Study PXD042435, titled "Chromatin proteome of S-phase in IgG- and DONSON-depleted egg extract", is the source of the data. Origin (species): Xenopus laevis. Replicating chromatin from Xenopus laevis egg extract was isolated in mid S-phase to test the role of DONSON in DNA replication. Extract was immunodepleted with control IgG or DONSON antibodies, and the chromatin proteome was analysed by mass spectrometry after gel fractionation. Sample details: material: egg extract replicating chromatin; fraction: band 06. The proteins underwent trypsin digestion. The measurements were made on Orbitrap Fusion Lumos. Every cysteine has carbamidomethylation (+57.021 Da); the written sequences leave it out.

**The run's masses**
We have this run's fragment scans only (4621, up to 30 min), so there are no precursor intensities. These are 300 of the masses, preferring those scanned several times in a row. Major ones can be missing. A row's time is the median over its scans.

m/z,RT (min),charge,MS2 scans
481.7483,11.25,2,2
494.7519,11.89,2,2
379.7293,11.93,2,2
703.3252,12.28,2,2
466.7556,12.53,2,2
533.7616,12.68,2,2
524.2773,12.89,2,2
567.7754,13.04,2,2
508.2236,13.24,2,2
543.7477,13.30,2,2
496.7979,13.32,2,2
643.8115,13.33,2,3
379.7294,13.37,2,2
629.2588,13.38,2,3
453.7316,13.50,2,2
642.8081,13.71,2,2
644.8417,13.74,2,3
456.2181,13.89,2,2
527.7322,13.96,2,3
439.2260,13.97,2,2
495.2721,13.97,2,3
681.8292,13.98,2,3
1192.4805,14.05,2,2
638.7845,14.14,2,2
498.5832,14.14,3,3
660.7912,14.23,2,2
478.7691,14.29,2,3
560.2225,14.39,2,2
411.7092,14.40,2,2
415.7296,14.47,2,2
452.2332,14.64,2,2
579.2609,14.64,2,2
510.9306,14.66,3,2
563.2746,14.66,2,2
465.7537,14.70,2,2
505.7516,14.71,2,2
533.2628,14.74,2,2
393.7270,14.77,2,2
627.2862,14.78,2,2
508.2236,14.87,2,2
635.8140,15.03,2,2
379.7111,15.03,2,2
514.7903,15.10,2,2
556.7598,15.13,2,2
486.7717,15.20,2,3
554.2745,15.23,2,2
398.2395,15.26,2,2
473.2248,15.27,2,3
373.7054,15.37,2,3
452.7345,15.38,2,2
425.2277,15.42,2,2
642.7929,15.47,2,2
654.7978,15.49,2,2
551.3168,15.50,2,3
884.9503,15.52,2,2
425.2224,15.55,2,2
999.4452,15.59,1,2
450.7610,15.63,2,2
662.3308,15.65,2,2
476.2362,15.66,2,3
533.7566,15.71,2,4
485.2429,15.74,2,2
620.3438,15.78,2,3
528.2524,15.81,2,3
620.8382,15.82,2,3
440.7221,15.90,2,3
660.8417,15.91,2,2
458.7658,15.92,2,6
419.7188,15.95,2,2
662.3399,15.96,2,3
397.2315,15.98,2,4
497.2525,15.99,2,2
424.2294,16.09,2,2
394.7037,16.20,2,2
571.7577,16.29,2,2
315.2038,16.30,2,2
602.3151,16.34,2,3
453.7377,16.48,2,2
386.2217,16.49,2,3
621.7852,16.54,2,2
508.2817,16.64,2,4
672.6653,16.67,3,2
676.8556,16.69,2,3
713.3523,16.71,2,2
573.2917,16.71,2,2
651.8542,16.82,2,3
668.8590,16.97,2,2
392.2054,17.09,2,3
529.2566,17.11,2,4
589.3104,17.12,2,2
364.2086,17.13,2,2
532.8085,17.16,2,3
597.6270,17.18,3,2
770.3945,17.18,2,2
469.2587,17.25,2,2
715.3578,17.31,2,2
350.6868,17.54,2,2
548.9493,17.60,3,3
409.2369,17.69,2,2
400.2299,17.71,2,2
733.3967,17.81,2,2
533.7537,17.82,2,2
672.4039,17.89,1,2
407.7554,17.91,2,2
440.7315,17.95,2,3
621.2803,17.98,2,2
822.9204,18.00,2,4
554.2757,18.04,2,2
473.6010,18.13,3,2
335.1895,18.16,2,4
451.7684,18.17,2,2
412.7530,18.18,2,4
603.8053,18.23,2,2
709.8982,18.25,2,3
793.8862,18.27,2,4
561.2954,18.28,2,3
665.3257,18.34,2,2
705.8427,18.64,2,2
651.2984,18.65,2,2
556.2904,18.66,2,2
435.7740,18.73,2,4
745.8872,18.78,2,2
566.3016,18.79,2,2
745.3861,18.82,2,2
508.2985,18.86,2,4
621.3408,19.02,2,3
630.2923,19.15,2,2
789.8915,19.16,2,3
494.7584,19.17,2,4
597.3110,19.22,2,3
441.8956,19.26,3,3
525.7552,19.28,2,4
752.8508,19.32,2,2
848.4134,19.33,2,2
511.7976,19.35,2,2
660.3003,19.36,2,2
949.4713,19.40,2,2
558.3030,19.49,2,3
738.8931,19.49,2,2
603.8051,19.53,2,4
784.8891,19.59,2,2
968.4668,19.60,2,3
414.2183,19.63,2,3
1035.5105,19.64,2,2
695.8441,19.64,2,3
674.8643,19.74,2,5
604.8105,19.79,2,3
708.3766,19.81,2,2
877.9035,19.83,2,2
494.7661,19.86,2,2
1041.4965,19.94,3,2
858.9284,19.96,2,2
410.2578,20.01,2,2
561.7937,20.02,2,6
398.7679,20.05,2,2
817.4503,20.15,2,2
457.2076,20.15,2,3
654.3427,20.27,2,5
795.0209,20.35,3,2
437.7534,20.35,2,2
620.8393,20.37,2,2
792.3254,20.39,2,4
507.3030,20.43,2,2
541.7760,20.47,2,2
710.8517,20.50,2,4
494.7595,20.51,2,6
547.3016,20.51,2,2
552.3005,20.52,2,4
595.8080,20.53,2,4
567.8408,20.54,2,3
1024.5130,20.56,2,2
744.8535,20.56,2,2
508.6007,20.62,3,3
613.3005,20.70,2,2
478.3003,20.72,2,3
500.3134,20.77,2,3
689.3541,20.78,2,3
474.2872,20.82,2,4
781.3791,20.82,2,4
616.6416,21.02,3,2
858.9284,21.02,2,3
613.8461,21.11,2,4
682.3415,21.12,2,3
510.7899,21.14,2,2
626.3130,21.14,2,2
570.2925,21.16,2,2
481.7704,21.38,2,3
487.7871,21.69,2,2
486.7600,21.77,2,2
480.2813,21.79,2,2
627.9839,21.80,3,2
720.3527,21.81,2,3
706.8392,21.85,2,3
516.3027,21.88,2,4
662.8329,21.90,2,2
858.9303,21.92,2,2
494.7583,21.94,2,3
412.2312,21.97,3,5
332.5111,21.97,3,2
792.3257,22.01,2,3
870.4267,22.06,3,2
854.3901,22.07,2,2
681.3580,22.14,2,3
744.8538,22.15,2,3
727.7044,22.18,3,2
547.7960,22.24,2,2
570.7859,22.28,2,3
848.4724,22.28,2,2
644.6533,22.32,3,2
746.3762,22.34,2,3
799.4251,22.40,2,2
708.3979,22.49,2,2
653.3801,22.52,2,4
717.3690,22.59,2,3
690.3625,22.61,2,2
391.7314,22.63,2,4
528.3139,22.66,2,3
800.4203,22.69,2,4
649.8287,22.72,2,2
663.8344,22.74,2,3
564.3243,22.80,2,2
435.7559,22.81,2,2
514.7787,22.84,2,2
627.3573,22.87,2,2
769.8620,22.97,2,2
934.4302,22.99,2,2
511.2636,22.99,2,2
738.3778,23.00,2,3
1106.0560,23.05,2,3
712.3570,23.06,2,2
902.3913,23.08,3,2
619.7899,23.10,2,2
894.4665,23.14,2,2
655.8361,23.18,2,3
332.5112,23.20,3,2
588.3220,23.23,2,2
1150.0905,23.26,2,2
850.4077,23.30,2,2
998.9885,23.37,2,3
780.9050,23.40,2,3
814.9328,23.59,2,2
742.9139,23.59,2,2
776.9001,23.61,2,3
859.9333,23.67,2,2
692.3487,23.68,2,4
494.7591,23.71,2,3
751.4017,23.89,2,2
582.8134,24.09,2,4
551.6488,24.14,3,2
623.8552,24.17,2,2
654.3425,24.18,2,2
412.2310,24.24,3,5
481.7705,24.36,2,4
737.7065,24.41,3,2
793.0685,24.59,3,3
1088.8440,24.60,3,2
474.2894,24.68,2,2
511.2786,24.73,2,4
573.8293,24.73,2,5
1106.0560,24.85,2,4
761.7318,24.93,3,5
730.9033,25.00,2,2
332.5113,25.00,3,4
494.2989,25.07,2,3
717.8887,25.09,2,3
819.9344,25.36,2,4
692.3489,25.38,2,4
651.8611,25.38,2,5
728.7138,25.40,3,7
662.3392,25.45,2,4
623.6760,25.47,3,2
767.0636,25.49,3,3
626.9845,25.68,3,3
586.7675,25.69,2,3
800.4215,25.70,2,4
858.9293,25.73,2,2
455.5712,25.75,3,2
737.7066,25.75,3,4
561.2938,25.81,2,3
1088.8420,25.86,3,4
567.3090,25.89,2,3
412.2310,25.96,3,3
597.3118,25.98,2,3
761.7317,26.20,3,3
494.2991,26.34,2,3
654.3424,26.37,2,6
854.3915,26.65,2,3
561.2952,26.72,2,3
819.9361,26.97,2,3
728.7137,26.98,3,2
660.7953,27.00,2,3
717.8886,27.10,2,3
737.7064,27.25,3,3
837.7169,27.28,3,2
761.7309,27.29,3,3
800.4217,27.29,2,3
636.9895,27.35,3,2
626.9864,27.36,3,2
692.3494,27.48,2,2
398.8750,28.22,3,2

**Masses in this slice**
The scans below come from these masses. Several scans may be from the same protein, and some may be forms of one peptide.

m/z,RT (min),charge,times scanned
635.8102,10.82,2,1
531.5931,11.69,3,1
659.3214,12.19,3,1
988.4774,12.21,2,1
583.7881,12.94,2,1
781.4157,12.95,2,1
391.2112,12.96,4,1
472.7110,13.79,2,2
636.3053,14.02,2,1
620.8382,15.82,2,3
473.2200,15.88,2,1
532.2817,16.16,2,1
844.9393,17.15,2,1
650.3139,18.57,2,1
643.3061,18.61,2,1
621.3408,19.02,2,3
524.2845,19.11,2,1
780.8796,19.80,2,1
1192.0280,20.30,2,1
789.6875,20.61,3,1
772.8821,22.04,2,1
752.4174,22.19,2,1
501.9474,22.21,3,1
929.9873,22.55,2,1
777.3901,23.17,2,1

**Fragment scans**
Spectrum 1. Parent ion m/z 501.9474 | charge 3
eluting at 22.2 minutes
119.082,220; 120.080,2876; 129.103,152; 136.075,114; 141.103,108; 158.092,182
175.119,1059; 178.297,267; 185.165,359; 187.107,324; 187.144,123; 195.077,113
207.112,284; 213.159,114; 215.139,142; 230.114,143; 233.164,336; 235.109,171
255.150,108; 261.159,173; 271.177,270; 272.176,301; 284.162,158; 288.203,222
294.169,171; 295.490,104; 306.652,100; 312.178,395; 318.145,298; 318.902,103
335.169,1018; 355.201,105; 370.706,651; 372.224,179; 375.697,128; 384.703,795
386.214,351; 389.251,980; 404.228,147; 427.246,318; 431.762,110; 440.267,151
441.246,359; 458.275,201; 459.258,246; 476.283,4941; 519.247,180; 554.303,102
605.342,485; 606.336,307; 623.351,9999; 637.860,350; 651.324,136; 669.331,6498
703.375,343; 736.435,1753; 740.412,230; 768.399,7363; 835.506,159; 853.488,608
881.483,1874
Plausible peptides:
* TQRPADVIFSTIR, probability 0.99
From: DNA replication licensing factor mcm7-B (mcm7-b, Q7ZXB1) (or a close relative)
Peaks accounted for: {"y5": 623.351, "b7": 768.399, "b6": 669.331, "y4": 476.283, "imm. F": 120.080, "b8": 881.483, "y6": 736.435, "y1": 175.119, "b6^2": 335.169, "y3": 389.251, "b7^2": 384.703, "a8": 853.488, "y5-18": 605.342, "y5^2": 312.178, "b8^2": 441.246, "int VI-28": 185.165, "b3": 386.214, "y11^2": 637.860, "int IF-28": 233.164, "int FS-28": 207.112, "y2-17": 271.177, "y4-17": 459.258, "y2": 288.203, "y4-18": 458.275, "y1-17": 158.092, "y3-17": 372.224, "int IF": 261.159, "int FS": 235.109, "y7": 835.506, "b2": 230.114, "int TI": 215.139, "b6-18": 651.324, "b7-18^2": 375.697, "int TI-28": 187.144, "int VI": 213.159, "b5": 554.303}

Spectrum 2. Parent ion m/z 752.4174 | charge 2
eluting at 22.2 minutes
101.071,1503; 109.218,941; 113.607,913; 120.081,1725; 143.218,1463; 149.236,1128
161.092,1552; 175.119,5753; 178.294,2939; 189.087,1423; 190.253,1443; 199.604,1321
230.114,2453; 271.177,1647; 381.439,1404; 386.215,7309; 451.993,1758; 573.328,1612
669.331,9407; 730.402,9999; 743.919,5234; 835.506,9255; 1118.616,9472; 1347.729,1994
Same neutral mass as scan 1, at another charge and at about the same time. The peaks in common include scan 1's b2, b3, b6, y1 and y7.
Plausible peptides:
* TQRPADVIFSTIR, probability 0.90
From: DNA replication licensing factor mcm7-B (mcm7-b, Q7ZXB1) (or a close relative)
Peaks accounted for: {"y10": 1118.616, "b6": 669.331, "y7": 835.506, "b3": 386.215, "y1": 175.119, "b2": 230.114, "imm. F": 120.081, "y2-17": 271.177, "int ST-28": 161.092, "imm. Q": 101.071, "int ST": 189.087}

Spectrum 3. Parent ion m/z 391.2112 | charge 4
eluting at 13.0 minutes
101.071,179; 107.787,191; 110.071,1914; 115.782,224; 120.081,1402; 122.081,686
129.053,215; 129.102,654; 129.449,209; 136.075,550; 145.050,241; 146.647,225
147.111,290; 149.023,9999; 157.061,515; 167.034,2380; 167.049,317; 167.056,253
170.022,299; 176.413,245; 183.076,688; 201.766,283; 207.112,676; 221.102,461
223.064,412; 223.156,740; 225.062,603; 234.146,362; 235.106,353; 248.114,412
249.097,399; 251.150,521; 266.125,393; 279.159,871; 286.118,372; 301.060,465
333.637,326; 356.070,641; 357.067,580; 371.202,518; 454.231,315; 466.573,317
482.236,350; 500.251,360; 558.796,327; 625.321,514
Plausible peptides:
* LAQHITYVHQHSK, probability 0.90
From: DNA replication licensing factor mcm7-B (mcm7-b, Q7ZXB1) (or a close relative)
Peaks accounted for: {"imm. H": 110.071, "y1-18": 129.102, "imm. Y": 136.075, "y3": 371.202, "y10^2": 625.321, "y2": 234.146, "y8^2": 500.251, "y4-17": 482.236, "y1": 147.111, "imm. Q": 101.071}

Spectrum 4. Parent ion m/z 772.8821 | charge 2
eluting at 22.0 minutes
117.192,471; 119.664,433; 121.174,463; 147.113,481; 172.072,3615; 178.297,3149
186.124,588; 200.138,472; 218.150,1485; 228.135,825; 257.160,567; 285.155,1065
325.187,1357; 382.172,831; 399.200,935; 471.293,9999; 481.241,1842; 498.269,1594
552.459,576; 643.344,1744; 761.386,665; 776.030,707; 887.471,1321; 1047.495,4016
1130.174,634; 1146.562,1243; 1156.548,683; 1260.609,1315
Plausible peptides:
* GNINVCLMGDPGVAK, probability 0.99
From: DNA replication licensing factor mcm7-B (mcm7-b, Q7ZXB1)
Peaks accounted for: {"y5": 471.293, "y10": 1047.495, "b2": 172.072, "b5-17": 481.241, "y7": 643.344, "b5": 498.269, "y2": 218.150, "int PGVA": 325.187, "y9": 887.471, "y12": 1260.609, "y11": 1146.562, "b3": 285.155, "b4": 399.200, "b4-17": 382.172, "int NI": 228.135, "a3": 257.160, "y1": 147.113, "y2-18": 200.138}

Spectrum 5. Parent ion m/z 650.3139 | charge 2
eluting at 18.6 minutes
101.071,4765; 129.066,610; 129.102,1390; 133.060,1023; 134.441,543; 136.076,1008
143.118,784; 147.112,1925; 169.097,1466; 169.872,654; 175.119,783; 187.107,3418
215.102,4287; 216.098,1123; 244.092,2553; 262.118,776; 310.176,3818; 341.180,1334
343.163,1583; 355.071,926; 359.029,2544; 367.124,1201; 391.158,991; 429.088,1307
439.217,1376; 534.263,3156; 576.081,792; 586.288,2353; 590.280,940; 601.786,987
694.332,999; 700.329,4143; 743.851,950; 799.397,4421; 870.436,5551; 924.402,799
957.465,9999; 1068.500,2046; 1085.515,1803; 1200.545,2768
Plausible peptides:
* VDQSAVNFEYK, probability 0.99
From: Cortactin L homeolog (cttn.L, Q6GNQ0)
Peaks accounted for: {"y8": 957.465, "y7": 870.436, "imm. Q": 101.071, "y6": 799.397, "b2": 215.102, "y5": 700.329, "y2": 310.176, "a2": 187.107, "y9-18^2": 534.263, "y10": 1200.545, "int DQ": 244.092, "y4": 586.288, "y9-17": 1068.500, "y1": 147.112, "y9": 1085.515, "b3": 343.163, "y1-18": 129.102, "y3": 439.217, "int QS": 216.098, "imm. Y": 136.076, "int NFE": 391.158, "int NF": 262.118}

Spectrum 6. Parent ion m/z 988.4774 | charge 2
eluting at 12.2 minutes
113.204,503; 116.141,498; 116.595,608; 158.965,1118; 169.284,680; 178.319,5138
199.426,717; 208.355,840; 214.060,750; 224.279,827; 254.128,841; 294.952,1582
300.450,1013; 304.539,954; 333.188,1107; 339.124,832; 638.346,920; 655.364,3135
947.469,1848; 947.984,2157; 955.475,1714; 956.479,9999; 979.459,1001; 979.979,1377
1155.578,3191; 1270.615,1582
Plausible peptides:
* LTEM[+15.9949]SKDSLQGDKGHASR, probability 0.90
From: DNA replication licensing factor mcm7-B (mcm7-b, Q7ZXB1)
Peaks accounted for: {"p-64^2": 956.479, "y11": 1155.578, "y6": 655.364, "y9": 955.475, "y12": 1270.615, "p-17^2": 979.979, "y3": 333.188, "p-18^2": 979.459, "y6-17": 638.346}

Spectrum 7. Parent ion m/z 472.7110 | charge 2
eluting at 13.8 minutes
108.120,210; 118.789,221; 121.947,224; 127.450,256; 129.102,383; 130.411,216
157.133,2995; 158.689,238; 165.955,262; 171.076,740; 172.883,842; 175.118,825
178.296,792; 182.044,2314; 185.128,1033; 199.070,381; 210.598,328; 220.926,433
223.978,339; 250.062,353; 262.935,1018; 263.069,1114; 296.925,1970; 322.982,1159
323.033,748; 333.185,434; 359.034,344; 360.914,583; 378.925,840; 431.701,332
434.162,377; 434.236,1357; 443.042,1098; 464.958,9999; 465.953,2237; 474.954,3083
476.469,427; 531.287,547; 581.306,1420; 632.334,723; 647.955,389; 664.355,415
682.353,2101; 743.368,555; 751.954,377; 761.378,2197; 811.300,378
Plausible peptides:
* DM[+15.9949]TFTSAR, probability 0.90
From: DNA replication licensing factor mcm7-B (mcm7-b, Q7ZXB1) (or a close relative)
Peaks accounted for: {"y6": 682.353, "y5": 581.306, "y4": 434.236, "b2": 263.069, "y1": 175.118, "y3": 333.185, "b2-64": 199.070}

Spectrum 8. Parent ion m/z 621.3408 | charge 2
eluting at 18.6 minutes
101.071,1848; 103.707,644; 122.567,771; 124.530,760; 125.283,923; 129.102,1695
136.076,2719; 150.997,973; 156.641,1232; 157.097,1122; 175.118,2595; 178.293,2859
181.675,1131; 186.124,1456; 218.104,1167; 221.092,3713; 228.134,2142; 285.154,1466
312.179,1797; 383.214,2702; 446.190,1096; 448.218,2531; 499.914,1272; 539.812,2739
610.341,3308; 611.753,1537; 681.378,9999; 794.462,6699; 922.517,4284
Plausible peptides:
* YGVQLANIAHR, probability 0.99
From: DNA replication licensing factor mcm7-B (mcm7-b, Q7ZXB1) (or a close relative)
Peaks accounted for: {"y6": 681.378, "y7": 794.462, "y8": 922.517, "b2": 221.092, "y5": 610.341, "y10^2": 539.812, "imm. Y": 136.076, "y3": 383.214, "y1": 175.118, "b4": 448.218, "int VQ": 228.134, "imm. Q": 101.071, "y2": 312.179, "int GV-28": 129.102, "int GVQ": 285.154, "int GV": 157.097}

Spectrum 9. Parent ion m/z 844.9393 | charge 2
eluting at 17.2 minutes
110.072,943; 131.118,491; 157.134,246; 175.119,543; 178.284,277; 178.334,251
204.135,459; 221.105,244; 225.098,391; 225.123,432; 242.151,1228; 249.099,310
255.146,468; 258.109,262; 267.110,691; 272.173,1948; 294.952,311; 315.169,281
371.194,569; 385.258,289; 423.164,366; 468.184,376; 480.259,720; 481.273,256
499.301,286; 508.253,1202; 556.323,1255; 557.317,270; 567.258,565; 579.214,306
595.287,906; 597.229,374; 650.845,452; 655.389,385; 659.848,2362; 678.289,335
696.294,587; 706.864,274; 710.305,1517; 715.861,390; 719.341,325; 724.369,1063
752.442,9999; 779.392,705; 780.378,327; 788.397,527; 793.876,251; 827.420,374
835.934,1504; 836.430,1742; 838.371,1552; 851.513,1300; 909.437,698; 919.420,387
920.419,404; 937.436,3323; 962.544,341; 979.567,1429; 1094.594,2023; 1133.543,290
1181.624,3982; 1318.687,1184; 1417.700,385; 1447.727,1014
Plausible peptides:
* IQEHSDQVPVGNIPR, probability 0.99
From: DNA replication licensing factor mcm7-B (mcm7-b, Q7ZXB1) (or a close relative)
Peaks accounted for: {"y7": 752.442, "y11": 1181.624, "b8": 937.436, "y12^2": 659.848, "y10": 1094.594, "y2": 272.173, "p-17^2": 836.430, "b7": 838.371, "b6": 710.305, "p-18^2": 835.934, "y9": 979.567, "y8": 851.513, "y5": 556.323, "b2": 242.151, "b4": 508.253, "y12": 1318.687, "y13^2": 724.369, "y13": 1447.727, "imm. H": 110.072, "b5": 595.287, "a4": 480.259, "y14-18^2": 779.392, "a8": 909.437, "int EH": 267.110, "b3": 371.194, "y1": 175.119, "y14^2": 788.397, "y2-17": 255.146, "y12-18^2": 650.845, "b2-17": 225.123, "b8-17": 920.419, "int HS": 225.098, "y13-17^2": 715.861, "b8-18": 919.420, "b13": 1417.700, "y6": 655.389, "int HSDQ": 468.184, "y9-17": 962.544, "int EH-18": 249.099, "b10": 1133.543, "y3": 385.258, "y4": 499.301, "int QE": 258.109}

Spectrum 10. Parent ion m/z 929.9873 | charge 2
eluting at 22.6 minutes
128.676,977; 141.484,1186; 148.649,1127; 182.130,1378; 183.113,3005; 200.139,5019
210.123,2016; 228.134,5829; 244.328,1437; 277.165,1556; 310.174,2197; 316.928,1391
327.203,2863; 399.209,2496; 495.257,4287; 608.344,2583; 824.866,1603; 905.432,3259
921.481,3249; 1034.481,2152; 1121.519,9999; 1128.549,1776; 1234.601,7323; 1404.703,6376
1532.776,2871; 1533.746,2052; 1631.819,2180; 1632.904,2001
Plausible peptides:
* QVVQGLLSETYLESHR, probability 0.99
From: DNA replication licensing factor mcm7-B (mcm7-b, Q7ZXB1)
Peaks accounted for: {"y9": 1121.519, "y10": 1234.601, "y12": 1404.703, "b2": 228.134, "a2": 200.139, "b5-17": 495.257, "y7": 905.432, "p-17^2": 921.481, "y13": 1532.776, "b3": 327.203, "b6-17": 608.344, "y3": 399.209, "b3-17": 310.174, "y14": 1631.819, "y8": 1034.481, "b2-18": 210.123}

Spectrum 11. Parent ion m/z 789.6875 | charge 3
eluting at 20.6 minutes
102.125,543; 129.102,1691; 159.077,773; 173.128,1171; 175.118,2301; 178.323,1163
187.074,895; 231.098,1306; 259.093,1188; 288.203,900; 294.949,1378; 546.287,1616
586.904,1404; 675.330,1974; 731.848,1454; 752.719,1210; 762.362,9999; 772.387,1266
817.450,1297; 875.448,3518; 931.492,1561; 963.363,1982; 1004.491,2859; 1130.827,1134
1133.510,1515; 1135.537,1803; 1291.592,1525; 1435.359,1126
Plausible peptides:
* MNKTEDDELGTEELSEEELR, probability 0.99
From: DNA replication licensing factor mcm7-B (mcm7-b, Q7ZXB1)
Peaks accounted for: {"y6": 762.362, "y7": 875.448, "y8": 1004.491, "y1": 175.118, "b8": 963.363, "y5": 675.330, "y4": 546.287, "y11": 1291.592, "y9": 1133.510, "int TE": 231.098, "int EE": 259.093, "y2": 288.203, "int GT": 159.077}

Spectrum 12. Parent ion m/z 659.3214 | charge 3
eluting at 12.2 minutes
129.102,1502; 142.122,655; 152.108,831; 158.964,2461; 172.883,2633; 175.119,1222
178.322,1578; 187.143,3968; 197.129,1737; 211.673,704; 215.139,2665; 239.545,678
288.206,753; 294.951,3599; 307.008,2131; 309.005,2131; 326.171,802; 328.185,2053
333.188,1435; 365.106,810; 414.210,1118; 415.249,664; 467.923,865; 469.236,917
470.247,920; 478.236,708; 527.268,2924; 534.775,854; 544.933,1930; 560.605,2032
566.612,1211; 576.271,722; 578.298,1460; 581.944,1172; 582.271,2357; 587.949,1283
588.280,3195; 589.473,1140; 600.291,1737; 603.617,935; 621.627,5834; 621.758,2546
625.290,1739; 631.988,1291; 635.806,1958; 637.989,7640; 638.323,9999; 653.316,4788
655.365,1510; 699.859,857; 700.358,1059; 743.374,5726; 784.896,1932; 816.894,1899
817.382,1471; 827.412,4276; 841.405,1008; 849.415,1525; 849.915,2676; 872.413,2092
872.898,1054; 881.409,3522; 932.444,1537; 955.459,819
Plausible peptides:
* LTEM[+15.9949]SKDSLQGDKGHASR, probability 0.99
From: DNA replication licensing factor mcm7-B (mcm7-b, Q7ZXB1)
Peaks accounted for: {"p-64^3 M+1": 638.323, "p-64^3": 637.989, "y17^3": 621.627, "y14^2": 743.374, "p-18^3": 653.316, "y8": 827.412, "a2": 187.143, "y16^2": 881.409, "y5": 527.268, "y16-64^2 M+1": 849.915, "b2": 215.139, "y16-18^2": 872.413, "y6^2": 328.185, "y12^2": 635.806, "y15-64^2": 784.896, "y15^3": 544.933, "y15^2": 816.894, "b2-18": 197.129, "y16-64^2": 849.415, "y6": 655.365, "y11^2": 578.298, "y3": 333.188, "y1": 175.119, "y8^2": 414.210, "y13^2 M+1": 700.358, "y16-17^2": 872.898, "y4": 470.247, "y9-18^2": 469.236, "y13^2": 699.859, "y10^2": 534.775, "b3-18": 326.171, "y9^2": 478.236}

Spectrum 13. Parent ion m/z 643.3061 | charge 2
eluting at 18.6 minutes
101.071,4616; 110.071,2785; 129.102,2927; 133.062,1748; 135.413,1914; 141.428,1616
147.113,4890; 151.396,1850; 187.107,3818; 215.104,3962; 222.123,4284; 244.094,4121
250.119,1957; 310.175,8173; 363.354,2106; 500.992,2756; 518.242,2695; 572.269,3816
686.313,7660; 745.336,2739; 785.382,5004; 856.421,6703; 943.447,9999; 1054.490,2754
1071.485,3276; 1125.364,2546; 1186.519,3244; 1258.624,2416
Plausible peptides:
* VDQSAVNFDYK, probability 0.99
From: a variant or close relative of Cortactin L homeolog (cttn.L, Q6GNQ0)
Peaks accounted for: {"y8": 943.447, "y2": 310.175, "y5": 686.313, "y7": 856.421, "y6": 785.382, "y1": 147.113, "imm. Q": 101.071, "int DQ": 244.094, "b2": 215.104, "a2": 187.107, "y4": 572.269, "y10": 1186.519, "y1-18": 129.102, "y9-17": 1054.490}

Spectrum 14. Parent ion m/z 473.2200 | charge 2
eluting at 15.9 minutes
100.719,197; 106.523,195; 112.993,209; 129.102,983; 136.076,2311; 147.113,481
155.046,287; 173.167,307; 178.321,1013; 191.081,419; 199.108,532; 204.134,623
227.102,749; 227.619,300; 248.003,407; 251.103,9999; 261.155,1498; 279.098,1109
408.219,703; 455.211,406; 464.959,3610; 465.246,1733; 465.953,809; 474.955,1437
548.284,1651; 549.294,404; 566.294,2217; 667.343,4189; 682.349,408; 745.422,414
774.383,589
Plausible peptides:
* DYTTGFGGK, probability 0.99
From: Cortactin L homeolog (cttn.L, Q6GNQ0)
Peaks accounted for: {"a2": 251.103, "y7": 667.343, "imm. Y": 136.076, "y6": 566.294, "y5": 465.246, "y6-18": 548.284, "y3": 261.155, "b2": 279.098, "y1-18": 129.102, "y4": 408.219, "y2": 204.134, "y1": 147.113}

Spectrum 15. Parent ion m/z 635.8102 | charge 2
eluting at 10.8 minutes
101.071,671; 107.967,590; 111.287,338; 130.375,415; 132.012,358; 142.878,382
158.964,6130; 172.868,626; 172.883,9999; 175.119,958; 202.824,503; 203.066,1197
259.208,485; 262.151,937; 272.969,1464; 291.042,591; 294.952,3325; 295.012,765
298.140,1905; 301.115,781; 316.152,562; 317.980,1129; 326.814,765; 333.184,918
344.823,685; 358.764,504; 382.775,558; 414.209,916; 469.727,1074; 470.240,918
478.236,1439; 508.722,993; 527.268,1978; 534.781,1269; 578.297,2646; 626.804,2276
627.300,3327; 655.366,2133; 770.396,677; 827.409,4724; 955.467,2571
Compared with scan 6, the neutral mass is about 705.33 Da lighter. Recurring here: that scan's y3, y6 and y9.
Plausible peptides:
* DSLQGDKGHASR, probability 0.99
From: DNA replication licensing factor mcm7-B (mcm7-b, Q7ZXB1)
Peaks accounted for: {"y8": 827.409, "p-17^2": 627.300, "y11^2": 578.297, "y9": 955.467, "p-18^2": 626.804, "y6": 655.366, "y5": 527.268, "b3-18": 298.140, "y9^2": 478.236, "y10^2": 534.781, "b2": 203.066, "b9^2": 469.727, "y1": 175.119, "y2": 262.151, "y3": 333.184, "y4": 470.240, "y8^2": 414.209, "int QGD": 301.115, "y7": 770.396, "imm. Q": 101.071, "b3": 316.152}

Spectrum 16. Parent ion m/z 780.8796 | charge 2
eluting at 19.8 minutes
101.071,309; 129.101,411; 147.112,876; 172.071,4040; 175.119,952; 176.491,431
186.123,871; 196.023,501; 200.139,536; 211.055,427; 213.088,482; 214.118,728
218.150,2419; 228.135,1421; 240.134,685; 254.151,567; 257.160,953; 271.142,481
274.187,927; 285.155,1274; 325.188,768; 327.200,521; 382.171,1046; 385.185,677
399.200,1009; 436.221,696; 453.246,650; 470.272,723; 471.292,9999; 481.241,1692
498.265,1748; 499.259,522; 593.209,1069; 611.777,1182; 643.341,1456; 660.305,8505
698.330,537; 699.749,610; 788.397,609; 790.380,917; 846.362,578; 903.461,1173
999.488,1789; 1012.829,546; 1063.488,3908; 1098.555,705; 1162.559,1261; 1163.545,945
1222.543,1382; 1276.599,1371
Relative to scan 4, this peptide measures about 15.99 Da heavier. Shared peaks include that scan's b2, b3, b4, b5, y1, y2, y5 and y7. Moved by the same mass: scan 4's y9 to 903.461, y10 to 1063.488, y11 to 1162.559, y12 to 1276.599.
Plausible peptides:
* GNINVCLM[+15.9949]GDPGVAK, probability 0.99
From: DNA replication licensing factor mcm7-B (mcm7-b, Q7ZXB1)
Peaks accounted for: {"y5": 471.292, "b2": 172.071, "y10": 1063.488, "y2": 218.150, "y10-64": 999.488, "b5": 498.265, "b5-17": 481.241, "y7": 643.341, "int NI": 228.135, "y12": 1276.599, "b3": 285.155, "y11": 1162.559, "y9": 903.461, "b4-17": 382.171, "b4": 399.200, "a3": 257.160, "y8": 790.380, "y1": 147.112, "int NV-28": 186.123, "int PGVA": 325.188, "int NV": 214.118, "a5": 470.272, "y11-64": 1098.555, "int PGV": 254.151, "y2-18": 200.139, "int INV": 327.200, "int DP": 213.088, "y1-18": 129.101}

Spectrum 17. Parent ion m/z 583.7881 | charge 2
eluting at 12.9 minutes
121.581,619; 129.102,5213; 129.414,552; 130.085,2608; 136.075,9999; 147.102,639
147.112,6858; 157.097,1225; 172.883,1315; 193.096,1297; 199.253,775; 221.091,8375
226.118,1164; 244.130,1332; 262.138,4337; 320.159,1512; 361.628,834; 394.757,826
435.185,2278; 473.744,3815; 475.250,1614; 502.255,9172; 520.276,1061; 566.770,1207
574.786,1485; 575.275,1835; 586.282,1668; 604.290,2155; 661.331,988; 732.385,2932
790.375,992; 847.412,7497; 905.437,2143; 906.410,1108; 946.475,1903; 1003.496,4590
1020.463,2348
Plausible peptides:
* YGVDKENVDK, probability 0.99
From: Cortactin L homeolog (cttn.L, Q6GNQ0)
Peaks accounted for: {"imm. Y": 136.075, "y9^2": 502.255, "b2": 221.091, "y7": 847.412, "y1": 147.112, "y1-18": 129.102, "y9": 1003.496, "y2": 262.138, "y8^2": 473.744, "y6": 732.385, "y1-17": 130.085, "b9": 1020.463, "b4": 435.185, "y5": 604.290, "b8": 905.437, "y8": 946.475, "p-17^2": 575.275, "y5-18": 586.282, "y4": 475.250, "b3": 320.159, "p-18^2": 574.786, "y2-18": 244.130, "a2": 193.096, "int GV": 157.097}

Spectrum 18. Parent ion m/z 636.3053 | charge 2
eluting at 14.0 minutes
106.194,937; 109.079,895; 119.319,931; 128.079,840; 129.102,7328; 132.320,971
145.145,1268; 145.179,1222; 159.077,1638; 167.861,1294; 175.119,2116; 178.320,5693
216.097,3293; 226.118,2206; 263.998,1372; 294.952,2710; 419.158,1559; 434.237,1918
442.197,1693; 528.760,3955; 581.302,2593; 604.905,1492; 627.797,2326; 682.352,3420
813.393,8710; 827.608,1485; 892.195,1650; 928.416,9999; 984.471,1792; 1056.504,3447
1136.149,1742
Against scan 7, the neutral mass is about 327.19 Da heavier. Recurring here: scan 7's y1, y4, y5 and y6.
Plausible peptides:
* TNKDMTFTSAR, probability 0.99
From: DNA replication licensing factor mcm7-B (mcm7-b, Q7ZXB1) (or a close relative)
Peaks accounted for: {"y8": 928.416, "y7": 813.393, "y9^2": 528.760, "y9": 1056.504, "y6": 682.352, "b2": 216.097, "y5": 581.302, "p-17^2": 627.797, "y1": 175.119, "y4": 434.237, "b4-17": 442.197, "int SA": 159.077}

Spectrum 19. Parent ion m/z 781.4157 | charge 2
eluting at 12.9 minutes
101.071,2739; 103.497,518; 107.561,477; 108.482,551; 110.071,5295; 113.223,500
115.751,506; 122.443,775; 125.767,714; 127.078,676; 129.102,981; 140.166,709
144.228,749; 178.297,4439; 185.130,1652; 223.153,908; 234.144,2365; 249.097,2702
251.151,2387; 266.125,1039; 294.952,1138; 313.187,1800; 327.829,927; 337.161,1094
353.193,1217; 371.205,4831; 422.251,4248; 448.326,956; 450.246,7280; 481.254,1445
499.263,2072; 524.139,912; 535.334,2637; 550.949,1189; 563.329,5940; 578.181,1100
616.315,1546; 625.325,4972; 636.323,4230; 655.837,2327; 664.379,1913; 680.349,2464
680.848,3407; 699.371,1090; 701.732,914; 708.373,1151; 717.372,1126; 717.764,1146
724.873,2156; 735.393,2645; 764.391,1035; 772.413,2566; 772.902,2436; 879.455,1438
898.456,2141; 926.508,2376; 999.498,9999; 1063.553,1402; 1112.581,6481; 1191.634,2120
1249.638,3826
Same neutral mass as scan 3, in a different charge state and at about the same time. Recurring here: scan 3's y2, y3 and y10^2.
Plausible peptides:
* LAQHITYVHQHSK, probability 0.99
From: DNA replication licensing factor mcm7-B (mcm7-b, Q7ZXB1) (or a close relative)
Peaks accounted for: {"y8": 999.498, "b4": 450.246, "y9": 1112.581, "b5": 563.329, "imm. H": 110.071, "y10^2": 625.325, "y3": 371.205, "a4": 422.251, "y5": 636.323, "y10": 1249.638, "y11-17^2": 680.848, "imm. Q": 101.071, "y6": 735.393, "a5": 535.334, "p-18^2": 772.413, "y11-18^2": 680.349, "p-17^2": 772.902, "int HI": 251.151, "b8": 926.508, "y2": 234.144, "b11-18^2": 655.837, "y12^2": 724.873, "y7": 898.456, "b10": 1191.634, "y4": 499.263, "b6": 664.379, "b3": 313.187, "b2": 185.130, "y10-18^2": 616.315, "y4-18": 481.254, "y3-18": 353.193, "b12^2": 708.373, "y6-18": 717.372, "int AQH": 337.161, "int QH": 266.125, "y1-18": 129.102, "int HI-28": 223.153}

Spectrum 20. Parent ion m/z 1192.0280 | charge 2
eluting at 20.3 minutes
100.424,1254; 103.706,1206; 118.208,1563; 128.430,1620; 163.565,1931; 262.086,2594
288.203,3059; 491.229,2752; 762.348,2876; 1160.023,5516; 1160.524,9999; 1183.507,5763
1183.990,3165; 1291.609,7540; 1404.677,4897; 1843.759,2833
Plausible peptides:
* M[+15.9949]NKTEDDELGTEELSEEELR, probability 0.90
From: DNA replication licensing factor mcm7-B (mcm7-b, Q7ZXB1)
Peaks accounted for: {"p-64^2 M+1": 1160.524, "y11": 1291.609, "p-17^2": 1183.507, "p-64^2": 1160.023, "y12": 1404.677, "y2": 288.203, "b4": 491.229, "b2": 262.086}

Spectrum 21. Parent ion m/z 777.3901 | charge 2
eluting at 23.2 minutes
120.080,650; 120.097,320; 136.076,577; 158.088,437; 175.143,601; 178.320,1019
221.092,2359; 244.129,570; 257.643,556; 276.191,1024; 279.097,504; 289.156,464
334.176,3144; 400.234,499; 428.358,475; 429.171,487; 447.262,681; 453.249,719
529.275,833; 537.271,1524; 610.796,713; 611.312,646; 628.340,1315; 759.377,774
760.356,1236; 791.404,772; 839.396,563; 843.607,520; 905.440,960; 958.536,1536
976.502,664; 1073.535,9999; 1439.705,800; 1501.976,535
Plausible peptides:
* YGLFPANYVERPQ, probability 0.99
From: Cortactin L homeolog (cttn.L, Q6GNQ0)
Peaks accounted for: {"y9": 1073.535, "b3": 334.176, "b2": 221.092, "y9^2": 537.271, "y5": 628.340, "y7": 905.440, "y4": 529.275, "y6": 791.404, "imm. F": 120.080, "y5-17": 611.312, "imm. Y": 136.076, "y2": 244.129, "y3": 400.234}

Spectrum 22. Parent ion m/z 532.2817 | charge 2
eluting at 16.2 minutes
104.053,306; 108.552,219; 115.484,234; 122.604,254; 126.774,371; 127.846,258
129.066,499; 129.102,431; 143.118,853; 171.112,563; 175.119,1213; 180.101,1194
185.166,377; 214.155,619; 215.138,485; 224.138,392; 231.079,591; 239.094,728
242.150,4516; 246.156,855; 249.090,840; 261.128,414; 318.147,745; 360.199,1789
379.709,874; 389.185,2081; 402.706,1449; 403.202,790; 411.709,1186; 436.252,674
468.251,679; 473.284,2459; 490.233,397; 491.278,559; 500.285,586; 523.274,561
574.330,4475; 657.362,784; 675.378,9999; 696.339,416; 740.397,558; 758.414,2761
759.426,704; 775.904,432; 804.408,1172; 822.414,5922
Plausible peptides:
* AGIM[+15.9949]TTLNAR, probability 0.99
From: DNA replication licensing factor mcm7-B (mcm7-b, Q7ZXB1) (or a close relative)
Peaks accounted for: {"y6": 675.378, "y7": 822.414, "b3": 242.150, "y5": 574.330, "y7-64": 758.414, "y4": 473.284, "b4": 389.185, "y3": 360.199, "y7-18^2": 402.706, "y1": 175.119, "y7^2": 411.709, "y7-18": 804.408, "y7-64^2": 379.709, "y2": 246.156, "int GI-28": 143.118, "int M[+15.9949]T": 249.090, "y6-18": 657.362, "int GIM[+15.9949]": 318.147, "y8^2": 468.251, "y8-64^2": 436.252, "a3": 214.155, "int M[+15.9949]T-18": 231.079, "p-64^2": 500.285, "int GI": 171.112, "p-18^2": 523.274, "b2": 129.066, "int TL": 215.138, "int IM[+15.9949]": 261.128, "b5": 490.233, "b3-18": 224.138, "imm. M": 104.053}

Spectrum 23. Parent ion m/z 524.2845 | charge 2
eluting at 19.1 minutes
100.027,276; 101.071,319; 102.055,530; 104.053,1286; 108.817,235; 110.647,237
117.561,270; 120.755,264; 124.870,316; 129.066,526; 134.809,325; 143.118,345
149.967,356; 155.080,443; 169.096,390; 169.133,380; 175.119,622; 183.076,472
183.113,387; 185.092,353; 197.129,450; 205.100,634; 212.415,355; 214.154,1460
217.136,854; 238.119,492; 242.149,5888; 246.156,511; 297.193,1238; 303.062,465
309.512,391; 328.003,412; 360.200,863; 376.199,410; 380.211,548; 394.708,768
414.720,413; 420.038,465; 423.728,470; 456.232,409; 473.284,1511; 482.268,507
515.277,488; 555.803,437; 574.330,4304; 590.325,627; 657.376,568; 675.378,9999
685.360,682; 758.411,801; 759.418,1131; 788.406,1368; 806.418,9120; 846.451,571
Compared with scan 22, this peptide measures about 15.99 Da lighter. Recurring here: scan 22's b2, b3, y1, y2, y3, y4, y5 and y6. Shifted by that mass: that scan's y7 to 806.418.
Plausible peptides:
* AGIMTTLNAR, probability 0.99
From: DNA replication licensing factor mcm7-B (mcm7-b, Q7ZXB1) (or a close relative)
Peaks accounted for: {"y6": 675.378, "y7": 806.418, "b3": 242.149, "y5": 574.330, "y4": 473.284, "a3": 214.154, "y7-18": 788.406, "imm. M": 104.053, "y3": 360.200, "y7-18^2": 394.708, "y1": 175.119, "b2": 129.066, "y2": 246.156, "p-18^2": 515.277, "b5-18": 456.232, "a2": 101.071}

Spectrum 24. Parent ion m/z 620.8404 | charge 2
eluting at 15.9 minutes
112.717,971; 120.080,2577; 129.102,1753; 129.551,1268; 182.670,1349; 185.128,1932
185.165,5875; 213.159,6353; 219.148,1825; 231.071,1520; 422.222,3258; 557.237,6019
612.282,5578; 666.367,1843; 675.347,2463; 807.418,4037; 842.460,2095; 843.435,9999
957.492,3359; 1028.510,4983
Plausible peptides: none found

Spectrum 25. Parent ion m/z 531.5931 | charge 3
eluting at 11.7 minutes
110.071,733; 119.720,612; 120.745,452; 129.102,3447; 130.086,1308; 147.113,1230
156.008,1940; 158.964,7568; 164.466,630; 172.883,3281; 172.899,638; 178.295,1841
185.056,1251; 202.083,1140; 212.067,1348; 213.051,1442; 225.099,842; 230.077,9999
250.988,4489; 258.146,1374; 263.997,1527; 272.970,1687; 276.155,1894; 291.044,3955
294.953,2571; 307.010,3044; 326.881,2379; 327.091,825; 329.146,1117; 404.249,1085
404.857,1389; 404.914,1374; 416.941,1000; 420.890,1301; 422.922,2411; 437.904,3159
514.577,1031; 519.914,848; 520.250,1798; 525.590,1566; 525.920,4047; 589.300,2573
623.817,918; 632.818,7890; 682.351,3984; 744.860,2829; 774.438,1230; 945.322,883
Plausible peptides:
* DNVSHEHQEIKEK, probability 0.99
From: Cortactin L homeolog (cttn.L, Q6GNQ0)
Peaks accounted for: {"b2": 230.077, "y10^2": 632.818, "p-17^3": 525.920, "y11^2": 682.351, "y1-18": 129.102, "y9^2": 589.300, "y2": 276.155, "p-18^3": 525.590, "b2-17": 213.051, "y2-18": 258.146, "b2-18": 212.067, "y1-17": 130.086, "y6": 774.438, "y1": 147.113, "a2": 202.083, "b3": 329.146, "y3": 404.249, "y10-18^2": 623.817, "int SH": 225.099, "imm. H": 110.071}

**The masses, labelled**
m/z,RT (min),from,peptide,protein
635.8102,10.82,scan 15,DSLQGDKGHASR,mcm7-b
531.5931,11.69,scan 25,DNVSHEHQEIKEK,cttn.L
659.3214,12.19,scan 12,LTEM[+15.9949]SKDSLQGDKGHASR,mcm7-b
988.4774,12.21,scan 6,LTEM[+15.9949]SKDSLQGDKGHASR,mcm7-b
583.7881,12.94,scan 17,YGVDKENVDK,cttn.L
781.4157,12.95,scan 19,LAQHITYVHQHSK,mcm7-b (or a close relative)
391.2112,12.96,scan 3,LAQHITYVHQHSK,mcm7-b (or a close relative)
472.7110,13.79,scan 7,DM[+15.9949]TFTSAR,mcm7-b (or a close relative)
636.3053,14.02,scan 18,TNKDMTFTSAR,mcm7-b (or a close relative)
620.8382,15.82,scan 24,not assigned,-
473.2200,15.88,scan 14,DYTTGFGGK,cttn.L
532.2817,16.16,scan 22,AGIM[+15.9949]TTLNAR,mcm7-b (or a close relative)
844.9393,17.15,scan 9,IQEHSDQVPVGNIPR,mcm7-b (or a close relative)
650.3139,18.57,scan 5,VDQSAVNFEYK,cttn.L
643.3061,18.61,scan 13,VDQSAVNFDYK,a variant or close relative of cttn.L
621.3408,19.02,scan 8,YGVQLANIAHR,mcm7-b (or a close relative)
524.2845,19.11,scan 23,AGIMTTLNAR,mcm7-b (or a close relative)
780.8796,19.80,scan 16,GNINVCLM[+15.9949]GDPGVAK,mcm7-b
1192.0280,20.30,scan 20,M[+15.9949]NKTEDDELGTEELSEEELR,mcm7-b
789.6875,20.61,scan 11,MNKTEDDELGTEELSEEELR,mcm7-b
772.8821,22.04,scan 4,GNINVCLMGDPGVAK,mcm7-b
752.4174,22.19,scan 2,TQRPADVIFSTIR,mcm7-b (or a close relative)
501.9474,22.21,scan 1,TQRPADVIFSTIR,mcm7-b (or a close relative)
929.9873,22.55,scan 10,QVVQGLLSETYLESHR,mcm7-b
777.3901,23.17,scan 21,YGLFPANYVERPQ,cttn.L

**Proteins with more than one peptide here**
- Scans 1, 2, 3, 4, 6, 7, 8, 9, 10, 11, 12, 15, 16, 18, 19, 20, 22 and 23: 12 peptides of DNA replication licensing factor mcm7-B (mcm7-b, Q7ZXB1). These scans cover residues 32-42, 236-250, 286-301, 305-324, 372-386, 471-480, 532-544, 593-603 and 635-665 of its 720 residues. 7 of the peptides could also come from a close relative.
- Scans 5, 13, 14, 17, 21 and 25: 6 peptides of Cortactin L homeolog (cttn.L, Q6GNQ0) or of its close relatives.